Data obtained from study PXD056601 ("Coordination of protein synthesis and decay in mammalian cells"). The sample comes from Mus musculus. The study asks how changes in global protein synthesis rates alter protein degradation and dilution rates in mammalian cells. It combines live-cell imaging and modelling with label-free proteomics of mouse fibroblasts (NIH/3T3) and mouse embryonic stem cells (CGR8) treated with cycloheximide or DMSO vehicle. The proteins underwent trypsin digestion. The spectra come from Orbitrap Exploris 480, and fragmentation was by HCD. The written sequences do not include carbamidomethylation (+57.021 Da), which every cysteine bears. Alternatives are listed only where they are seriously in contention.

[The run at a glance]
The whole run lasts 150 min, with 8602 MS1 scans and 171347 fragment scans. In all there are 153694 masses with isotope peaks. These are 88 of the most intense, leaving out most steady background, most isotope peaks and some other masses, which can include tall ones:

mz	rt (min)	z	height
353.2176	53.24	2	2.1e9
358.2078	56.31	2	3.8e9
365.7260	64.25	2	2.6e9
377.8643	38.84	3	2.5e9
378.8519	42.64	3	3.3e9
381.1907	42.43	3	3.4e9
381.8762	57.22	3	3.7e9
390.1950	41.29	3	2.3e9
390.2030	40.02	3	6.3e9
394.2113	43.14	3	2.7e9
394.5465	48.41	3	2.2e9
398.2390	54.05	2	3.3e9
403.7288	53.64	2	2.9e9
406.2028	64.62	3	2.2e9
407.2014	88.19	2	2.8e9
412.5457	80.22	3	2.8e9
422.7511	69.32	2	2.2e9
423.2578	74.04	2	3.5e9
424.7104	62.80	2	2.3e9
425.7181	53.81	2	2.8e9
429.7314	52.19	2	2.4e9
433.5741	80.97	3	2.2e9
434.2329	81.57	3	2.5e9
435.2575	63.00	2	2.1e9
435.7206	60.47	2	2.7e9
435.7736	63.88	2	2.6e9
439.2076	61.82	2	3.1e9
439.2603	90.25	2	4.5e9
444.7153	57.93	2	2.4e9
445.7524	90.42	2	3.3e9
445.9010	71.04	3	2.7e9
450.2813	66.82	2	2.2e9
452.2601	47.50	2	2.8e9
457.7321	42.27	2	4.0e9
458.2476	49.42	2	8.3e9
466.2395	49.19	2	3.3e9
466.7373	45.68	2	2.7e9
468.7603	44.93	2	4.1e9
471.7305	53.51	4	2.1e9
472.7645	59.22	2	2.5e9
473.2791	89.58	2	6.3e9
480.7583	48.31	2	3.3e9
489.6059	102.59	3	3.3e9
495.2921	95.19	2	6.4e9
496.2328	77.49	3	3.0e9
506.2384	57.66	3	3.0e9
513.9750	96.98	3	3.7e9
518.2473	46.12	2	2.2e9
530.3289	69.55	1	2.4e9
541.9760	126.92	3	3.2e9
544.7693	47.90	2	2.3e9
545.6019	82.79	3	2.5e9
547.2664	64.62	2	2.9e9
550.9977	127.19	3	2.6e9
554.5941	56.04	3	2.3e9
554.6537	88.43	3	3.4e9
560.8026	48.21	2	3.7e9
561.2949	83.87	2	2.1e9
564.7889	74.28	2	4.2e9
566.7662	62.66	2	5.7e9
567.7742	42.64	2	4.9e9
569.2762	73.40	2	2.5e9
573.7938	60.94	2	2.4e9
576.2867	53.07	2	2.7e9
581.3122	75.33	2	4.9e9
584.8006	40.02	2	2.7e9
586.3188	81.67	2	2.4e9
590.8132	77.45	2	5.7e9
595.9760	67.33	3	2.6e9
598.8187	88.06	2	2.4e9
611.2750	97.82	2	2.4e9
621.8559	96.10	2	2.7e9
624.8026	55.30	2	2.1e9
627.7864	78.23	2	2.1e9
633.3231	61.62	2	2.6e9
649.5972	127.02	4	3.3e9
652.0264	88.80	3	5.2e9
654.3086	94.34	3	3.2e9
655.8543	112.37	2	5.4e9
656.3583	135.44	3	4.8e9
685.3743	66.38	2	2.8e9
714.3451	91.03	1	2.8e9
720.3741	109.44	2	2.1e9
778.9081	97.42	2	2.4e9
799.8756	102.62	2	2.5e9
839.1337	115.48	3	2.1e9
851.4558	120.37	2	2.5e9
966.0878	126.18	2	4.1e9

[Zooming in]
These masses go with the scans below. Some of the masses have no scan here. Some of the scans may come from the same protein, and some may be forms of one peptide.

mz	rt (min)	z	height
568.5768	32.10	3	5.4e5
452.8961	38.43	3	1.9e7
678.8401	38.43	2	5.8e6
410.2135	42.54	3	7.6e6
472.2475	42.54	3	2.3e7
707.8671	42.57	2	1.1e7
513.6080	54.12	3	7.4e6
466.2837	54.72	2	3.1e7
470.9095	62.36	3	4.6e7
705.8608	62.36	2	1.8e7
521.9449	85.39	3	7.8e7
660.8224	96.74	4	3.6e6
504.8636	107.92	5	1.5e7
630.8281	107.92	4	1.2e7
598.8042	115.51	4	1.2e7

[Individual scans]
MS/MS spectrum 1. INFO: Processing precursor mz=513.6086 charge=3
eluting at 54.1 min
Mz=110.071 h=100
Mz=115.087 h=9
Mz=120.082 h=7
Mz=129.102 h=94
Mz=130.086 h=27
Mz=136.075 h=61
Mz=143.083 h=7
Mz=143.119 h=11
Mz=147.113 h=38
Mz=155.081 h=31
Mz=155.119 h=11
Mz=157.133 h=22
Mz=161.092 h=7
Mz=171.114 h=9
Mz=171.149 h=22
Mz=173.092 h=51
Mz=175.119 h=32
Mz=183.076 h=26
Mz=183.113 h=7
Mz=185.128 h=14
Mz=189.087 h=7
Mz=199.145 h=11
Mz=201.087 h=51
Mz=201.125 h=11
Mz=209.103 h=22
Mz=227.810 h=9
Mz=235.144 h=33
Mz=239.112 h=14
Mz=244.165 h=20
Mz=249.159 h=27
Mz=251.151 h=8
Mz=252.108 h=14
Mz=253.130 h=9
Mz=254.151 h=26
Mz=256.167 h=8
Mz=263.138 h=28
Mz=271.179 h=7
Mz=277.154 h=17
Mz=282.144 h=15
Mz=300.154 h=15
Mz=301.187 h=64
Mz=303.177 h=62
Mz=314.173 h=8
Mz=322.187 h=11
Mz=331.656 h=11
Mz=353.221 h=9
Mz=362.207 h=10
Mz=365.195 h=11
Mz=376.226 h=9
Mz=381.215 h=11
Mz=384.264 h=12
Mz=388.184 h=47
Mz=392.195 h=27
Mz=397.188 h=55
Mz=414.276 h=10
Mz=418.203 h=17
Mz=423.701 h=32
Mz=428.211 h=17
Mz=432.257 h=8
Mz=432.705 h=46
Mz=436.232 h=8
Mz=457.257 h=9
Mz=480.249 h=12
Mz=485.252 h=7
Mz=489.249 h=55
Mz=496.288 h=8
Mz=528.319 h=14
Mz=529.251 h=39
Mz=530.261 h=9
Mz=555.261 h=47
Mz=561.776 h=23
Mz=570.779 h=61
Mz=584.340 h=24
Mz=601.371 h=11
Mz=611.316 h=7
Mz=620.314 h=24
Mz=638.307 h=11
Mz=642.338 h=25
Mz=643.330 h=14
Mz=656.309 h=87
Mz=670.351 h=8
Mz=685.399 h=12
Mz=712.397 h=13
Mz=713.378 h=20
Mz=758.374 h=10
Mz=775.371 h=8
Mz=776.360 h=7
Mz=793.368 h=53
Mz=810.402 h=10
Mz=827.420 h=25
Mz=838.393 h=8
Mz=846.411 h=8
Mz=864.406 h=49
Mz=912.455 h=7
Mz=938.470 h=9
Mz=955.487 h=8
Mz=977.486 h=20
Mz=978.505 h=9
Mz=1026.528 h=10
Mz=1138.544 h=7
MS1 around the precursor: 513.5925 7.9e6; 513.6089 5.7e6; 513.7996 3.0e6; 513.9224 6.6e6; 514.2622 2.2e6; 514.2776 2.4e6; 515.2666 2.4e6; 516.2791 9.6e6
Peptide call: KAALEAQNALHNMK
Certainty: 0.99
Interpreted peaks: 147.11 y1 | 392.20 y3 | 529.25 y4 | 642.34 y5 | 713.38 y6 | 827.42 y7 | 955.49 y8 | 1026.53 y9 | 670.35 y12++ | 271.18 b3 | 384.26 b4 | 584.34 b6 | 712.40 b7 | 129.10 y1-H2O | 130.09 y1-NH3 | 810.40 y7-NH3 | 1138.54 y10-NH3 | 183.11 b2-NH3 | 254.15 b3-NH3 | 110.07 immonium H
Probably co-isolated: EAVVYLAHTHDGAR (3+), giving 175.12 y1 | 201.09 b2 | 300.15 b3 | 303.18 y3 | 418.20 y4 | 555.26 y5 | 656.31 y6 | 793.37 y7 | 864.41 y8 | 977.49 y9

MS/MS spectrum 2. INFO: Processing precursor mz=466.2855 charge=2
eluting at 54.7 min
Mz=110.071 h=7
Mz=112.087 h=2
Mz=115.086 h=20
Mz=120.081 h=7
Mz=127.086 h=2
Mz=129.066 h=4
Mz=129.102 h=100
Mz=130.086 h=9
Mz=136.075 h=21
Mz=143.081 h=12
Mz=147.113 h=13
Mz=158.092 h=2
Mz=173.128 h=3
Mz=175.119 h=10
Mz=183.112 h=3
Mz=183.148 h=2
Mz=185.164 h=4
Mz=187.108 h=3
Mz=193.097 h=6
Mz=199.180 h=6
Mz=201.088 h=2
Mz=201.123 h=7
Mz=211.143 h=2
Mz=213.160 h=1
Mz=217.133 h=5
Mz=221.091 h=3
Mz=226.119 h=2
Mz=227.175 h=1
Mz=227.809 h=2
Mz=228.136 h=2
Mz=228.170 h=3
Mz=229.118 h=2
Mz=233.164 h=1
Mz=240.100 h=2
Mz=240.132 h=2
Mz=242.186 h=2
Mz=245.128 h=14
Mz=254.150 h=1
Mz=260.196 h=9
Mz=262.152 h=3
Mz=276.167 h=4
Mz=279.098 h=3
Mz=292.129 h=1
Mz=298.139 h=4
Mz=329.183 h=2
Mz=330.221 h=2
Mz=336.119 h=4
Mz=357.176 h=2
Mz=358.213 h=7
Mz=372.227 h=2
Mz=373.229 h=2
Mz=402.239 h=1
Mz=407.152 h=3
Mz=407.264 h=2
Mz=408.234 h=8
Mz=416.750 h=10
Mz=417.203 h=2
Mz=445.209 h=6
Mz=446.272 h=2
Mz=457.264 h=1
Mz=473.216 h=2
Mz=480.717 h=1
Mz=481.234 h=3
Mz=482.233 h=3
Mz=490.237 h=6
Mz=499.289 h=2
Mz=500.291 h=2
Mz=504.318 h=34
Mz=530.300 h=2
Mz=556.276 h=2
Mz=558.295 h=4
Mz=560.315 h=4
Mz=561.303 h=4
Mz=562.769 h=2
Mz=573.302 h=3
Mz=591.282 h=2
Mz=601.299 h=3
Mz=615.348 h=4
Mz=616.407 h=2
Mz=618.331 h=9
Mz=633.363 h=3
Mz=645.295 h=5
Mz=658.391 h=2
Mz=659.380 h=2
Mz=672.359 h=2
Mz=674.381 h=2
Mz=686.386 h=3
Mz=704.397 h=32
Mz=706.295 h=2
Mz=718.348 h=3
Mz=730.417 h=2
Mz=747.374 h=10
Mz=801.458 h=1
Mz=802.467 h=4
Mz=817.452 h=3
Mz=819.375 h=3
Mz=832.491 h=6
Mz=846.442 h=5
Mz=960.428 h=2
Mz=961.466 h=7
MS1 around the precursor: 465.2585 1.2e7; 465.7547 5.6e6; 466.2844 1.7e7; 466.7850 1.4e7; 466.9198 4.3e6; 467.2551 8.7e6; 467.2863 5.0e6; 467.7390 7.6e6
Peptide call: VKAEPFIK
Certainty: 0.99
Interpreted peaks: 147.11 y1 | 260.20 y2 | 407.26 y3 | 504.32 y4 | 633.36 y5 | 704.40 y6 | 832.49 y7 | 416.75 y7++ | 228.17 b2 | 129.10 y1-H2O | 130.09 y1-NH3 | 242.19 y2-H2O | 615.35 y5-H2O | 686.39 y6-H2O | 408.23 y7-NH3++ | 211.14 b2-NH3 | 254.15 b5-H2O++ | 298.14 int(AEP) | 329.18 int(KAE) | 358.21 int(PFI) | 445.21 int(AEPF) | 120.08 immonium F

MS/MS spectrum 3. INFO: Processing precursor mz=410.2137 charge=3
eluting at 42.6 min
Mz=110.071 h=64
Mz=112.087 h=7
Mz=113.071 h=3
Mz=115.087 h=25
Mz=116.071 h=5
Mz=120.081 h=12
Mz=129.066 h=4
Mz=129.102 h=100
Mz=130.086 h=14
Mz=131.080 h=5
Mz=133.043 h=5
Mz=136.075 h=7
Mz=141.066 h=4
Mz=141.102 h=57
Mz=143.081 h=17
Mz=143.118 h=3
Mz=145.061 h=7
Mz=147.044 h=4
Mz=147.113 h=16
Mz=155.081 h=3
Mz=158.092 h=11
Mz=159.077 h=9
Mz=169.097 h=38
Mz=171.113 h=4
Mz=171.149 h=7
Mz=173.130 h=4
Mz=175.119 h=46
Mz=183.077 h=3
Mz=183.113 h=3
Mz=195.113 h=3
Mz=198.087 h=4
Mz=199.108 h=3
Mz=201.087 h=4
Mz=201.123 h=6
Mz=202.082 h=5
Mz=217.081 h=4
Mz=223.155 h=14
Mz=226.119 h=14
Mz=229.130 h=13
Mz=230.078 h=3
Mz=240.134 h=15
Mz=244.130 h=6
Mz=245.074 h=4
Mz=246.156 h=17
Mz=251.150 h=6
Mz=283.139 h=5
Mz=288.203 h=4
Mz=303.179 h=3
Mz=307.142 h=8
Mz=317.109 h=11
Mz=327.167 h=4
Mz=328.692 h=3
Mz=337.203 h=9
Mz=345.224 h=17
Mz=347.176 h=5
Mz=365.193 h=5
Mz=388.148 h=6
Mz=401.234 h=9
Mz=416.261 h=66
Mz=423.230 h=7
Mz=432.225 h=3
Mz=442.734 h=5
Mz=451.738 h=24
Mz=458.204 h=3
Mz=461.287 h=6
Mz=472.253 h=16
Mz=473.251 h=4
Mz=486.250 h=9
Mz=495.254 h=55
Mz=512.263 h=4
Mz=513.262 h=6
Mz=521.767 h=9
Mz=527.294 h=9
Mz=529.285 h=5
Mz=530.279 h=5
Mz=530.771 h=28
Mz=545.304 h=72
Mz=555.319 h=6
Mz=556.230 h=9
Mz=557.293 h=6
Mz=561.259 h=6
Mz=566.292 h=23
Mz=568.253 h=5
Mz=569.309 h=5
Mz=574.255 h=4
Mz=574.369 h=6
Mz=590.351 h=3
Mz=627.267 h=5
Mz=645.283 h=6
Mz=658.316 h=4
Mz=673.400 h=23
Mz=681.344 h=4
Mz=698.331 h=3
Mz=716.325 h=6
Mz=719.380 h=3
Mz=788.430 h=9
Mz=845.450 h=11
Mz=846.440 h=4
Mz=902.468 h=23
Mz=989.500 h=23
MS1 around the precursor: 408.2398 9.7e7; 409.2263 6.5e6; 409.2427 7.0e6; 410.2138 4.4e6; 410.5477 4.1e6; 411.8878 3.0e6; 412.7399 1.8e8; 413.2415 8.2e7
Peptide call: PAASGGDKEAVAR
Certainty: 0.99
Interpreted peaks: 175.12 y1 | 246.16 y2 | 345.22 y3 | 416.26 y4 | 545.30 y5 | 673.40 y6 | 337.20 y6++ | 788.43 y7 | 845.45 y8 | 423.23 y8++ | 902.47 y9 | 451.74 y9++ | 989.50 y10 | 495.25 y10++ | 530.77 y11++ | 566.29 y12++ | 169.10 b2 | 240.13 b3 | 327.17 b4 | 158.09 y1-NH3 | 229.13 y2-NH3 | 527.29 y5-H2O | 328.69 y6-NH3++ | 442.73 y9-H2O++ | 486.25 y10-H2O++ | 521.77 y11-H2O++ | 141.10 a2 | 115.09 int(AA-CO) | 131.08 int(AS-CO) | 141.07 int(AS-H2O) | 143.08 int(AA) | 143.12 int(AV-CO) | 145.06 int(SG) | 159.08 int(AS) | 171.11 int(AV) | 183.08 int(EA-H2O) | 201.09 int(EA) | 202.08 int(SGG) | 230.08 int(GGD) | 244.13 int(DK) | 317.11 int(SGGD) | 112.09 immonium R-NH3

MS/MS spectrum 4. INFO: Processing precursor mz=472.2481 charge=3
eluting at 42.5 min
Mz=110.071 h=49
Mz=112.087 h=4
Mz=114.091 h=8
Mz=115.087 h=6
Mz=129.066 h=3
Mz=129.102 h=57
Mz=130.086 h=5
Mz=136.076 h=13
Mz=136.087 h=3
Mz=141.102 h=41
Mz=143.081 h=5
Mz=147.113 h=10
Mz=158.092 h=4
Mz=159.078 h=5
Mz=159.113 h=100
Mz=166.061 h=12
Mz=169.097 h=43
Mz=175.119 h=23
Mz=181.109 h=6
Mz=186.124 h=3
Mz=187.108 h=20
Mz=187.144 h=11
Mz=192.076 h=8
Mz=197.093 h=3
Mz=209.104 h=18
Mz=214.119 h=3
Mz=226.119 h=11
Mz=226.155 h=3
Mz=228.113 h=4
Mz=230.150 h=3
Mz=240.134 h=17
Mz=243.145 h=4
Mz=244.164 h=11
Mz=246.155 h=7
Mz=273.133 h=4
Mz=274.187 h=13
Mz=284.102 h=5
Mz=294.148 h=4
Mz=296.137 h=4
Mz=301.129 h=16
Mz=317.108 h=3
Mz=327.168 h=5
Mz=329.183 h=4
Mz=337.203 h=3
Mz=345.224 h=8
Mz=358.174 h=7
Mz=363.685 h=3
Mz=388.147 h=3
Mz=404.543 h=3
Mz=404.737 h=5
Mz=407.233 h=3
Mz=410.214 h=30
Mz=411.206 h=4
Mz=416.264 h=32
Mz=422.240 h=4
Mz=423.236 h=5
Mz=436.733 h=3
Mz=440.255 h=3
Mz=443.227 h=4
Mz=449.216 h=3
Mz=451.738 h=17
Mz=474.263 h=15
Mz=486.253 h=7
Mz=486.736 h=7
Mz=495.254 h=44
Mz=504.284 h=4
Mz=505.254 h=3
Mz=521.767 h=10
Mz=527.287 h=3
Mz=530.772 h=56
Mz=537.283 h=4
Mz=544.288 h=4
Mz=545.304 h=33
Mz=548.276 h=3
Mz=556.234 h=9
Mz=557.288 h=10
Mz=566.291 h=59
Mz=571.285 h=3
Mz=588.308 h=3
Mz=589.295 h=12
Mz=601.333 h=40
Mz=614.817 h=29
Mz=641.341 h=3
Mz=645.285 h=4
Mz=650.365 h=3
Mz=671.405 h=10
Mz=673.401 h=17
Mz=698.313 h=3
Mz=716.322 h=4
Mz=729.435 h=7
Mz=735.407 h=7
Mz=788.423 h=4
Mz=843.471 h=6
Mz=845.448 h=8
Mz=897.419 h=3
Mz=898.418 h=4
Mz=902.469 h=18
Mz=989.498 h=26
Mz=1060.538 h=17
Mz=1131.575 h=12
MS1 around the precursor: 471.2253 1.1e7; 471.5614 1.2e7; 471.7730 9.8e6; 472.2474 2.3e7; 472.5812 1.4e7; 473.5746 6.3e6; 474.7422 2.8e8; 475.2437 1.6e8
Compared with scan 3, this peptide measures about 186.10 Da heavier. The two peak together, so the shorter may have broken off the longer in the ion source. Shared peaks include scan 3's y7, y8, y9, y9++, y10, y10++, y11++ and y12++.
Peptide call: SVPAASGGDKEAVAR
Certainty: 0.99
Interpreted peaks: 175.12 y1 | 246.16 y2 | 345.22 y3 | 416.26 y4 | 545.30 y5 | 673.40 y6 | 337.20 y6++ | 788.42 y7 | 845.45 y8 | 902.47 y9 | 451.74 y9++ | 989.50 y10 | 495.25 y10++ | 1060.54 y11 | 530.77 y11++ | 1131.58 y12 | 566.29 y12++ | 614.82 y13++ | 410.21 y13+++ | 187.11 b2 | 158.09 y1-NH3 | 443.23 y9-NH3++ | 486.25 y10-H2O++ | 486.74 y10-NH3++ | 521.77 y11-H2O++ | 557.29 y12-H2O++ | 169.10 b2-H2O | 159.11 a2 | 115.09 int(AA-CO) | 143.08 int(AA) | 159.08 int(AS) | 240.13 int(PAA) | 317.11 int(SGGD) | 327.17 int(PAAS) | 329.18 int(KEA) | 358.17 int(GGDK) | 112.09 immonium R-NH3
Probably co-isolated: AHSIQIM(ox)K (2+), giving 147.11 y1 | 209.10 b2 | 294.15 y2 | 296.14 b3 | 407.23 y3 | 650.37 b6 | 735.41 y6

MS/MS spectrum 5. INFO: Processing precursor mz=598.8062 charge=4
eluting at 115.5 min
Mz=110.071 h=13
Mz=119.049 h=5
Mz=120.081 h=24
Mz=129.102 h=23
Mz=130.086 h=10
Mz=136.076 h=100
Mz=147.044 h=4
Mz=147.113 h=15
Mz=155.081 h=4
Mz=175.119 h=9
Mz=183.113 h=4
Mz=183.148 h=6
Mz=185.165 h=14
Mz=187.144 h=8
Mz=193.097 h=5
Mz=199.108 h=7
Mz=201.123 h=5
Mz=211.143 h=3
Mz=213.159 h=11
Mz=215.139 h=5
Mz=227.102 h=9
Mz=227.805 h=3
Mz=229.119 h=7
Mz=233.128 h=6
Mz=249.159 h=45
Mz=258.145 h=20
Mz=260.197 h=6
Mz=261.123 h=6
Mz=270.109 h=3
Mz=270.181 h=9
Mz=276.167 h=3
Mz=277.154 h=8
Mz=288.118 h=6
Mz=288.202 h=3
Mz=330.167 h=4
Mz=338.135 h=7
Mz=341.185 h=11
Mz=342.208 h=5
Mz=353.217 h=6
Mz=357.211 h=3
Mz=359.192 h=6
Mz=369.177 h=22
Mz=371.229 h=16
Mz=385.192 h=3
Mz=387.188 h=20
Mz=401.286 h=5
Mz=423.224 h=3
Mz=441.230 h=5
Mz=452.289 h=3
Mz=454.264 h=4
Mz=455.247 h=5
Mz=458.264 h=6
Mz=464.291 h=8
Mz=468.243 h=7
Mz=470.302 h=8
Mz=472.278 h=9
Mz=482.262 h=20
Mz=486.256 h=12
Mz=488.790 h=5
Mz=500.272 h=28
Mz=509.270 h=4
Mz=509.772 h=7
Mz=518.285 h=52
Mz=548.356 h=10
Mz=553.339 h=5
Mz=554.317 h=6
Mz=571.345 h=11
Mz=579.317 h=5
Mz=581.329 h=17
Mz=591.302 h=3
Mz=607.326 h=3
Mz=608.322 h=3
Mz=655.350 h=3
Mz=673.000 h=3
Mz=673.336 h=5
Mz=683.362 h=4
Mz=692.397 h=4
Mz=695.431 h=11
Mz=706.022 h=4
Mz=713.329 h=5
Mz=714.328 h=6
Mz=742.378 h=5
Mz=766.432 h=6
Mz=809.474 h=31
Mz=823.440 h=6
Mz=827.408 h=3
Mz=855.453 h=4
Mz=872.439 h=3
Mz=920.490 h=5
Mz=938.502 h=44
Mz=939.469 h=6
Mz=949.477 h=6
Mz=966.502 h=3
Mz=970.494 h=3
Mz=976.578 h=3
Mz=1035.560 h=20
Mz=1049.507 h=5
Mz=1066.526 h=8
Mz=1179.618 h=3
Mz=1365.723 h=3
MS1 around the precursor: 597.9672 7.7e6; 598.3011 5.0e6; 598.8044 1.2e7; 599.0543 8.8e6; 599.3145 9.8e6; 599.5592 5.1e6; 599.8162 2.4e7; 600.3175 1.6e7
Peptide call: YIVNGSHEANKLQDMLDGFIK
Certainty: 0.99
Interpreted peaks: 147.11 y1 | 260.20 y2 | 464.29 y4 | 579.32 y5 | 692.40 y6 | 823.44 y7 | 1066.53 y9 | 1179.62 y10 | 673.00 y18+++ | 706.02 y19+++ | 277.15 b2 | 129.10 y1-H2O | 130.09 y1-NH3 | 1049.51 y9-NH3 | 249.16 a2 | 110.07 immonium H | 120.08 immonium F | 136.08 immonium Y | 673.34 y18+++ iso1

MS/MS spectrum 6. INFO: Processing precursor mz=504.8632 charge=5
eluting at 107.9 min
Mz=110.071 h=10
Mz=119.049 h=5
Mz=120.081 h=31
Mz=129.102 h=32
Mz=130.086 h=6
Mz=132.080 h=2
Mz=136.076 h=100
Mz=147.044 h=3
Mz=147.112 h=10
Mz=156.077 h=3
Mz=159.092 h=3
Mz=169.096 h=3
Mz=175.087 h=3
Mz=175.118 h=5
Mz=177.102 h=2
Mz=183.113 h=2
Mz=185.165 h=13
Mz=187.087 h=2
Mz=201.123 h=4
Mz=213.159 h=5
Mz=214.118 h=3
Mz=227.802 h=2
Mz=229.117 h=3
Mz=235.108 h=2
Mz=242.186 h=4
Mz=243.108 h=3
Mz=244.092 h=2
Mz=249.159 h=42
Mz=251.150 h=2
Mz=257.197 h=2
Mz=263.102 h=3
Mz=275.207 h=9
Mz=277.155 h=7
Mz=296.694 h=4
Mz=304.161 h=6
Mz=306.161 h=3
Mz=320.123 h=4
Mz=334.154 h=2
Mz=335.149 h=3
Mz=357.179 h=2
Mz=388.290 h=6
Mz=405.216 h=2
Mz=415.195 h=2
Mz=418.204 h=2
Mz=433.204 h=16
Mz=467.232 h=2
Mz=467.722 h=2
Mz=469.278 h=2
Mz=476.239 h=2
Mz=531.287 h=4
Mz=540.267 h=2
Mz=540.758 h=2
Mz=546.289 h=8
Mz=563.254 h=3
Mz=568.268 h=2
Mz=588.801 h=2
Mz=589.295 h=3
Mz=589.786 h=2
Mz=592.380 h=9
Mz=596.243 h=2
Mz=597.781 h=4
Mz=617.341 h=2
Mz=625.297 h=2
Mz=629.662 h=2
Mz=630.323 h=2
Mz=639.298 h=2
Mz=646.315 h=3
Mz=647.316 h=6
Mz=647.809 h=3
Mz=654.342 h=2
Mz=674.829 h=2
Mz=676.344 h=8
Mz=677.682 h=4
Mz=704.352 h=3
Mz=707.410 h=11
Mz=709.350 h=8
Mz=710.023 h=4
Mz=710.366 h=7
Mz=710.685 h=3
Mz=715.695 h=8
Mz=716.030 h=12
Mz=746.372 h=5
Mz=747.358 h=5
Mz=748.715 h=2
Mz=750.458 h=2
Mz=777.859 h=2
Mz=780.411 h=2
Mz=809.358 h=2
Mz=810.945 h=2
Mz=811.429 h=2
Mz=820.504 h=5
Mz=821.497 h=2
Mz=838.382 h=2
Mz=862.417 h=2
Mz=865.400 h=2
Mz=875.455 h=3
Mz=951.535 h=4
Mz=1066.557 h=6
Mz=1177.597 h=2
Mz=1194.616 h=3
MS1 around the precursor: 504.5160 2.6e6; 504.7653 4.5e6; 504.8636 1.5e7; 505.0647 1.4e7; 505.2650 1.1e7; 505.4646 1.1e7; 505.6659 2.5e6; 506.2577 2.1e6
Against scan 5, the neutral mass is about 128.08 Da heavier. Shared peaks include scan 5's b2 and y1. Moved by the same mass: that scan's y2 to 388.29 (y3 here), y4 to 592.38 (y5 here), y5 to 707.41 (y6 here), y7 to 951.54 (y8 here), y9 to 1194.62 (y10 here).
Peptide call: YIVNGSHEANKLQDMLDGFIKK
Certainty: 0.99
Interpreted peaks: 147.11 y1 | 275.21 y2 | 388.29 y3 | 592.38 y5 | 296.69 y5++ | 707.41 y6 | 951.54 y8 | 1066.56 y9 | 1194.62 y10 | 810.95 y14++ | 875.46 y15++ | 629.66 y16+++ | 677.68 y18+++ | 715.70 y19+++ | 748.72 y20+++ | 277.16 b2 | 129.10 y1-H2O | 130.09 y1-NH3 | 257.20 y2-H2O | 1177.60 y10-NH3 | 588.80 y10-H2O++ | 589.30 y10-NH3++ | 249.16 a2 | 185.17 int(IV-CO) | 201.12 int(LD-CO) | 213.16 int(IV) | 214.12 int(VN) | 229.12 int(LD) | 242.19 int(KL) | 244.09 int(QD) | 320.12 int(DGF) | 357.18 int(LQD) | 433.20 int(LDGF) | 110.07 immonium H | 120.08 immonium F | 136.08 immonium Y | 716.03 y19+++ iso1

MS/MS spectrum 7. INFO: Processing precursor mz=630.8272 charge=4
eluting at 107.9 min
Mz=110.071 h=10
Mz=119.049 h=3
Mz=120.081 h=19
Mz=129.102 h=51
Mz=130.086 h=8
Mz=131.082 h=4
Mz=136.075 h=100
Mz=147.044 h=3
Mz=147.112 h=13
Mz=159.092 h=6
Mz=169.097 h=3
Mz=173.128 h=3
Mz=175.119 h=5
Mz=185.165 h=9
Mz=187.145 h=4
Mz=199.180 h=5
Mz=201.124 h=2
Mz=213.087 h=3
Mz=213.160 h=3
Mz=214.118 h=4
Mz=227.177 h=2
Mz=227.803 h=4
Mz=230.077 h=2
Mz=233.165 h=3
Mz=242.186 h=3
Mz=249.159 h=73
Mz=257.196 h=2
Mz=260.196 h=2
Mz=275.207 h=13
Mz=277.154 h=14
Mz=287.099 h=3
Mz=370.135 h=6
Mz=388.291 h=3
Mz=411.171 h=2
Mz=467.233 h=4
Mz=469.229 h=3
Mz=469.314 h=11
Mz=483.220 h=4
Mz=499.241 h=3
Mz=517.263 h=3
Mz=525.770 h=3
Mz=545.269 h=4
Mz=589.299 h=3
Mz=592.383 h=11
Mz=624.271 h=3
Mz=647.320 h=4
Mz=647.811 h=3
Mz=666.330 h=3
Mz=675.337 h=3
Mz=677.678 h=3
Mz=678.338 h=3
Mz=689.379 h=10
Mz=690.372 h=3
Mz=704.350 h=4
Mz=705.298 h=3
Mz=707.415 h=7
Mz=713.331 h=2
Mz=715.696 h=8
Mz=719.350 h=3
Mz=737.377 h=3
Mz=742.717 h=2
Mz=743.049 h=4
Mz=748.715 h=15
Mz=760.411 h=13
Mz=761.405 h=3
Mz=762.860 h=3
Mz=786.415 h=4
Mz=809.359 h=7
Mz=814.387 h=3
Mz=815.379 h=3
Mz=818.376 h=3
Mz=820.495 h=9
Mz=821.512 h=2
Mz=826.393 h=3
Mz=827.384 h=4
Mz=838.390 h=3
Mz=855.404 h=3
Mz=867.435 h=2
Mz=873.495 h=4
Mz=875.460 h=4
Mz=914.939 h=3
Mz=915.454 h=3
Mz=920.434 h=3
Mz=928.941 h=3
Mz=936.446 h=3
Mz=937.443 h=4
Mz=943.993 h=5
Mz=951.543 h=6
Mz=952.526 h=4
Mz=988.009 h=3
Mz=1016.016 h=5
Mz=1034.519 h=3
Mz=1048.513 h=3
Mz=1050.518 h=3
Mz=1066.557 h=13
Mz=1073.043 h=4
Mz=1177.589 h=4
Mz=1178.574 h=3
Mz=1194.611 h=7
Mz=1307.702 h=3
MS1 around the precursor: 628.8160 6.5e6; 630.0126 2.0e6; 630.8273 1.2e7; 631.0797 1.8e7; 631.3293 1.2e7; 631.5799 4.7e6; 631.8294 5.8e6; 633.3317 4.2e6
The same neutral mass as scan 6, at another charge and at about the same time. Recurring here: scan 6's y6, y8, y9, y10, y15++, y18+++, y19+++ and y20+++.
Peptide call: YIVNGSHEANKLQDMLDGFIKK
Certainty: 0.99
Interpreted peaks: 147.11 y1 | 275.21 y2 | 388.29 y3 | 592.38 y5 | 707.42 y6 | 820.50 y7 | 951.54 y8 | 1066.56 y9 | 1194.61 y10 | 1307.70 y11 | 875.46 y15++ | 943.99 y16++ | 1016.02 y18++ | 677.68 y18+++ | 1073.04 y19++ | 715.70 y19+++ | 748.72 y20+++ | 786.42 y21+++ | 277.15 b2 | 129.10 y1-H2O | 130.09 y1-NH3 | 257.20 y2-H2O | 690.37 y6-NH3 | 1177.59 y10-NH3 | 589.30 y10-NH3++ | 719.35 b13-NH3++ | 1178.57 b21-H2O++ | 249.16 a2 | 185.17 int(IV-CO) | 213.16 int(IV) | 214.12 int(VN) | 242.19 int(KL) | 110.07 immonium H | 120.08 immonium F | 136.08 immonium Y

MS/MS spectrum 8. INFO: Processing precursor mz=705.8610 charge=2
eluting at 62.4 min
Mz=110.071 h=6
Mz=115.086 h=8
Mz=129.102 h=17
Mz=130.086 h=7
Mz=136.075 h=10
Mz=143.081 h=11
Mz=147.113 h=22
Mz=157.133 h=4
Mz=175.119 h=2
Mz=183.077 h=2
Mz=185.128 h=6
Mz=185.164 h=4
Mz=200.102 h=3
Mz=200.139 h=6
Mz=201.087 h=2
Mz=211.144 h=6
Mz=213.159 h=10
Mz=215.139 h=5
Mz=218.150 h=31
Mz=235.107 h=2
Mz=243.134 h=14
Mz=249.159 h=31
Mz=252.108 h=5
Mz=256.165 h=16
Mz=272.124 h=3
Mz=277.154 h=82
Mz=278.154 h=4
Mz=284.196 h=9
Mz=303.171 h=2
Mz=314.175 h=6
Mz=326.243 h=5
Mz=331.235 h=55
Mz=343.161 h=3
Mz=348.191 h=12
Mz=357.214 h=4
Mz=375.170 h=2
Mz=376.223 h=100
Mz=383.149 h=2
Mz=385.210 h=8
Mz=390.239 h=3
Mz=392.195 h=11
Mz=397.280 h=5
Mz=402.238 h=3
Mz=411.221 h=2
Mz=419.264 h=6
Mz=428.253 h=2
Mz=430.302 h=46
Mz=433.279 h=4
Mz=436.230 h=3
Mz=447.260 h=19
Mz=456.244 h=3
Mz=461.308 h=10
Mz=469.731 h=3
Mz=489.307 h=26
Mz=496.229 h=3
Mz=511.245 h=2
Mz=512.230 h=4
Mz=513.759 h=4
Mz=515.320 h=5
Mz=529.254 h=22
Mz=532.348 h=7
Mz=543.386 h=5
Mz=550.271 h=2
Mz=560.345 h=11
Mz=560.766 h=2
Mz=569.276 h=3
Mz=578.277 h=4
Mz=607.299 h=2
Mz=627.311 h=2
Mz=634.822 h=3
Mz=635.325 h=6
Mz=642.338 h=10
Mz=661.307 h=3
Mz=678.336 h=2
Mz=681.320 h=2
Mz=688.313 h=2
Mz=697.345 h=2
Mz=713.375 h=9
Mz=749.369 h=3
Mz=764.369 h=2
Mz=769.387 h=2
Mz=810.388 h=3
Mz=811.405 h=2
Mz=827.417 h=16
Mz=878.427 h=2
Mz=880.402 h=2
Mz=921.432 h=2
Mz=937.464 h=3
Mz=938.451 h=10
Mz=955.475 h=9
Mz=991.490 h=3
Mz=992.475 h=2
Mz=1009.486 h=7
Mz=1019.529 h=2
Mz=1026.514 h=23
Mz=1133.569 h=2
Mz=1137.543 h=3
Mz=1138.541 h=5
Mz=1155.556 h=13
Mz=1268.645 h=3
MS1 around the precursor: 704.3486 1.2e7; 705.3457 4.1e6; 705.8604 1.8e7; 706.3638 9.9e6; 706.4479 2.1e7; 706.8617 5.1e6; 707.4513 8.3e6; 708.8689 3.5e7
Compared with scan 1, the neutral mass is about 128.10 Da lighter. The peaks in common include that scan's y1, y3, y4, y5, y6, y7, y8 and y9. Shifted by that mass: that scan's b3 to 143.08 (b2 here), b4 to 256.17 (b3 here), b6 to 456.24 (b5 here).
Peptide call: AALEAQNALHNMK
Certainty: 0.99
Interpreted peaks: 147.11 y1 | 278.15 y2 | 392.20 y3 | 529.25 y4 | 642.34 y5 | 713.38 y6 | 827.42 y7 | 955.48 y8 | 1026.51 y9 | 513.76 y9++ | 1155.56 y10 | 578.28 y10++ | 1268.65 y11 | 634.82 y11++ | 143.08 b2 | 256.17 b3 | 385.21 b4 | 456.24 b5 | 769.39 b8 | 1019.53 b10 | 1133.57 b11 | 129.10 y1-H2O | 130.09 y1-NH3 | 375.17 y3-NH3 | 511.25 y4-H2O | 512.23 y4-NH3 | 810.39 y7-NH3 | 938.45 y8-NH3 | 469.73 y8-NH3++ | 1009.49 y9-NH3 | 1137.54 y10-H2O | 569.28 y10-H2O++ | 681.32 b7-NH3 | 115.09 a2 | 357.21 a4 | 428.25 a5 | 697.35 precursor-NH3++ | 383.15 int(HNM) | 436.23 int(NALH) | 496.23 int(LHNM) | 110.07 immonium H

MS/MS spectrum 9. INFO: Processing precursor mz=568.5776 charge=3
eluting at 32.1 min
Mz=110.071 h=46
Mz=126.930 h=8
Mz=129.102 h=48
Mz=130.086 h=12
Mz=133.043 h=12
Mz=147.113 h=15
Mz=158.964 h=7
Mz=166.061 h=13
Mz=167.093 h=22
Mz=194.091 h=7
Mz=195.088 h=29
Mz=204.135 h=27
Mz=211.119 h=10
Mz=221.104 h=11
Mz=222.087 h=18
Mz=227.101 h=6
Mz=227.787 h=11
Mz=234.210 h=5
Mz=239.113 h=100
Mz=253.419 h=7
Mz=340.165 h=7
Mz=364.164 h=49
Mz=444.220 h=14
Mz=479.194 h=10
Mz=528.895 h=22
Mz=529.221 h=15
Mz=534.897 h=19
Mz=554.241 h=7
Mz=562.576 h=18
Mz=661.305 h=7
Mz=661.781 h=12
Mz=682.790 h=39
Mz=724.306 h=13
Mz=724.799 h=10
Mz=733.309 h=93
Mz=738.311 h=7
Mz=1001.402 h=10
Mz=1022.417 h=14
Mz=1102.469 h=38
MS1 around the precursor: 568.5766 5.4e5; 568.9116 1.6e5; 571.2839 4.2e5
Peptide call: THTGERPNACTDCGK
Certainty: 0.99
Interpreted peaks: 147.11 y1 | 204.14 y2 | 364.16 y3 | 479.19 y4 | 1022.42 y9 | 682.79 y12++ | 733.31 y13++ | 534.90 y14+++ | 239.11 b2 | 340.17 b3 | 129.10 y1-H2O | 130.09 y1-NH3 | 724.31 y13-H2O++ | 724.80 y13-NH3++ | 221.10 b2-H2O | 554.24 b10-NH3++ | 661.78 b12-H2O++ | 211.12 a2 | 562.58 precursor-H2O+++ | 444.22 int(TGER) | 110.07 immonium H | 133.04 immonium C(cam)

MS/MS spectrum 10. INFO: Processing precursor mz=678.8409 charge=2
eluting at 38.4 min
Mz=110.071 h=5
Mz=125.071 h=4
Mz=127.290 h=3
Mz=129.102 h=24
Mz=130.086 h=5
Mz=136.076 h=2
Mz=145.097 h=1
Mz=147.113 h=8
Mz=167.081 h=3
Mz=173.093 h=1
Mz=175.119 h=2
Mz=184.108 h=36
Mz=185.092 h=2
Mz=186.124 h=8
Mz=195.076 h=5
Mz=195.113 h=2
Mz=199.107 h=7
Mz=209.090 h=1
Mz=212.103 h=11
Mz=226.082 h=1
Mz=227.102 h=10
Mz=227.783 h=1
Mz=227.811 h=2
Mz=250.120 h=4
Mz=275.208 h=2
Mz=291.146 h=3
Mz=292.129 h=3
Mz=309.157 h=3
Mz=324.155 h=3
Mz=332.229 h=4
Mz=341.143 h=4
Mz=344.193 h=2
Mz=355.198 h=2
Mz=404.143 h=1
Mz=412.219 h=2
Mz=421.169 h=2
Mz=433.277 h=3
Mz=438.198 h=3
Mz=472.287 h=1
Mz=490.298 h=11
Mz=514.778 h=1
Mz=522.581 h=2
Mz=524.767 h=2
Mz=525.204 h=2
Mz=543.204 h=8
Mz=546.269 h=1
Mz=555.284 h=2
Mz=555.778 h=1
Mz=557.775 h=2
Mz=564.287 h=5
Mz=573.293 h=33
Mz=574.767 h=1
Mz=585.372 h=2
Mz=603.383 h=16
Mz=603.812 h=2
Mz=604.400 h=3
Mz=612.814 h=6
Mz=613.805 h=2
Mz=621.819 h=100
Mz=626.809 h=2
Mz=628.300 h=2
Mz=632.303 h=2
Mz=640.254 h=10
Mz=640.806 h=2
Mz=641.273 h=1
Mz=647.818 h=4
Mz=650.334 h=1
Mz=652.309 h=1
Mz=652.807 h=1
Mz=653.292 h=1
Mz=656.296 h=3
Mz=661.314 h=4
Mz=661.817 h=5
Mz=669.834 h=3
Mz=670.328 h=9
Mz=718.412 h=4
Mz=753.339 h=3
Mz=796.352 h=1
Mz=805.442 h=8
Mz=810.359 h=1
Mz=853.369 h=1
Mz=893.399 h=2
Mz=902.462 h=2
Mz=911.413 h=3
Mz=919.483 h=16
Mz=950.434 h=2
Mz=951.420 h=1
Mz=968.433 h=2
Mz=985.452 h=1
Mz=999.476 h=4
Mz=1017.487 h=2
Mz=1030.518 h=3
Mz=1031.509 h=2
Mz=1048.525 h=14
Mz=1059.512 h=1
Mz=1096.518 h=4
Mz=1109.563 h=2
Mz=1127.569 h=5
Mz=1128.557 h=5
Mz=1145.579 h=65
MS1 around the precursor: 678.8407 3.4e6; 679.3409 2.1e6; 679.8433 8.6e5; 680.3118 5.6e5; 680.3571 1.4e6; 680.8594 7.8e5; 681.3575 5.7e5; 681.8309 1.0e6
Peptide call: NPPENSDIGTGKK
Certainty: 0.99
Interpreted peaks: 147.11 y1 | 275.21 y2 | 332.23 y3 | 433.28 y4 | 490.30 y5 | 603.38 y6 | 718.41 y7 | 805.44 y8 | 919.48 y9 | 1048.53 y10 | 524.77 y10++ | 1145.58 y11 | 573.29 y11++ | 621.82 y12++ | 212.10 b2 | 309.16 b3 | 438.20 b4 | 129.10 y1-H2O | 130.09 y1-NH3 | 472.29 y5-H2O | 585.37 y6-H2O | 902.46 y9-NH3 | 1030.52 y10-H2O | 1031.51 y10-NH3 | 1127.57 y11-H2O | 1128.56 y11-NH3 | 564.29 y11-H2O++ | 612.81 y12-H2O++ | 195.08 b2-NH3 | 291.15 b3-H2O | 292.13 b3-NH3 | 421.17 b4-NH3 | 184.11 a2 | 669.83 precursor-H2O++ | 670.33 precursor-NH3++ | 186.12 int(GK) | 195.11 int(PP) | 199.11 int(PE-CO) | 209.09 int(PE-H2O) | 227.10 int(PE) | 324.16 int(PPE) | 341.14 int(PEN) | 344.19 int(GTGK) | 543.20 int(PENSD) | 640.25 int(PPENSD)

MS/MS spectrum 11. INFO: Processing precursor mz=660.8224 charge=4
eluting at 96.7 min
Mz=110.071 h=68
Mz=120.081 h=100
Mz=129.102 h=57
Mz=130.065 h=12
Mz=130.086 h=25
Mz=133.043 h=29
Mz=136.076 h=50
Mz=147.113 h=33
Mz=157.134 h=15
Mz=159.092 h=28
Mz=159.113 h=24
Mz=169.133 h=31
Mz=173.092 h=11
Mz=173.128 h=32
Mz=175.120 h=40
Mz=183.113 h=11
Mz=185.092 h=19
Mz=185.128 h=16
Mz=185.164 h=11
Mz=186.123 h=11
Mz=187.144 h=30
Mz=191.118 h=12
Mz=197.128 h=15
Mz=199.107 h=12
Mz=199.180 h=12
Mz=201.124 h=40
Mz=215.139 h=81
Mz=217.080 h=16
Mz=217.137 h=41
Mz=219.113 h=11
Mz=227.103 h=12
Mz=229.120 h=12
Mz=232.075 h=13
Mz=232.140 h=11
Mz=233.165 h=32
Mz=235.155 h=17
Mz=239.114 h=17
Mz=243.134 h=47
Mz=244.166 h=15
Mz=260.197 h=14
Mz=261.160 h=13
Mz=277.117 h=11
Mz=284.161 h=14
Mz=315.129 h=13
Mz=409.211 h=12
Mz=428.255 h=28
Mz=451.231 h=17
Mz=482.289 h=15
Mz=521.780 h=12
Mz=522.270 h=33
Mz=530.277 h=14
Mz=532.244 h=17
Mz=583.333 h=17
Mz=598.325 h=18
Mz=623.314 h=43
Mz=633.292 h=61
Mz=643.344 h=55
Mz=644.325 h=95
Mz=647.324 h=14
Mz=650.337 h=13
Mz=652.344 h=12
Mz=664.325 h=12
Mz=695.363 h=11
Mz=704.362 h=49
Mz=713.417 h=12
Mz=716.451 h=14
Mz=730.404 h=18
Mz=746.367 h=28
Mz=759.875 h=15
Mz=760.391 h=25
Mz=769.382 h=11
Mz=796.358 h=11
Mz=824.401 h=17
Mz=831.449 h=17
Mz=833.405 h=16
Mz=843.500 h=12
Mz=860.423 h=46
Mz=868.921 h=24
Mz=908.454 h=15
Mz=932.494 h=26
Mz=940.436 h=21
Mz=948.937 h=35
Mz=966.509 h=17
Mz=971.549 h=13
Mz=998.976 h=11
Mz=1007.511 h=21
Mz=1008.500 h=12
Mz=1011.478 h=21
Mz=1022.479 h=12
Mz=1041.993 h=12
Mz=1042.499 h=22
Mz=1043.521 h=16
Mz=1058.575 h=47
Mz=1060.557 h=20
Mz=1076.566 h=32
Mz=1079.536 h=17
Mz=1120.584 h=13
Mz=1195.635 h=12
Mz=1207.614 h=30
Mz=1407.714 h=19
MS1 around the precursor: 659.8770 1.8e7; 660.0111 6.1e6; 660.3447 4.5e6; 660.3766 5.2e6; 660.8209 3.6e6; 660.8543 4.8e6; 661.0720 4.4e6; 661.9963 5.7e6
Peptide call: LETTLSVCAEEPDHSQLFTHLGR
Certainty: 0.99
Interpreted peaks: 175.12 y1 | 232.14 y2 | 482.29 y4 | 583.33 y5 | 730.40 y6 | 971.55 y8 | 1058.58 y9 | 1195.64 y10 | 598.33 y10++ | 1407.71 y12 | 704.36 y12++ | 833.41 y14++ | 868.92 y15++ | 948.94 y16++ | 1041.99 y18++ | 243.13 b2 | 647.32 y11-NH3++ | 695.36 y12-H2O++ | 759.88 y13-H2O++ | 824.40 y14-H2O++ | 860.42 y15-NH3++ | 940.44 y16-NH3++ | 215.14 a2 | 110.07 immonium H | 120.08 immonium F | 133.04 immonium C(cam) | 1042.50 y18++ iso1

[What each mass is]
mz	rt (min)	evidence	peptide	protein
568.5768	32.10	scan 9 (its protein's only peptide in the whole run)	THTGERPNACTDCGK	Znf787 (rests on one peptide)
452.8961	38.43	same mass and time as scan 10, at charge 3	NPPENSDIGTGKK	Eif5
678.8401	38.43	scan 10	NPPENSDIGTGKK	Eif5
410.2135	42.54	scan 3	PAASGGDKEAVAR	Ppp1r9b
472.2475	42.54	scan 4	SVPAASGGDKEAVAR	Ppp1r9b
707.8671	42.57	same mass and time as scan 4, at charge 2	SVPAASGGDKEAVAR	Ppp1r9b
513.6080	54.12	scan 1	KAALEAQNALHNMK	Celf1
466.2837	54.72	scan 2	VKAEPFIK	Eif5
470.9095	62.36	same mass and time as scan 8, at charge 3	AALEAQNALHNMK	Celf1
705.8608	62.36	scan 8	AALEAQNALHNMK	Celf1
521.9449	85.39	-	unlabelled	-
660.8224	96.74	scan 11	LETTLSVCAEEPDHSQLFTHLGR	Tnip1
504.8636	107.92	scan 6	YIVNGSHEANKLQDMLDGFIKK	Eif5
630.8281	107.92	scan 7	YIVNGSHEANKLQDMLDGFIKK	Eif5
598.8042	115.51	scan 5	YIVNGSHEANKLQDMLDGFIK	Eif5

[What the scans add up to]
- Scans 1 and 8: 2 peptides of CUGBP Elav-like family member 1 (Celf1, P28659). These scans cover residues 70-83 of its 486 residues.
- Scans 2, 5, 6, 7 and 10: 4 peptides of Eukaryotic translation initiation factor 5 (Eif5, P59325). These scans cover residues 74-95, 144-156 and 371-378 of its 429 residues.
- Scans 3 and 4: 2 peptides of Neurabin-2 (Ppp1r9b, Q6R891). These scans cover residues 154-168 of its 817 residues.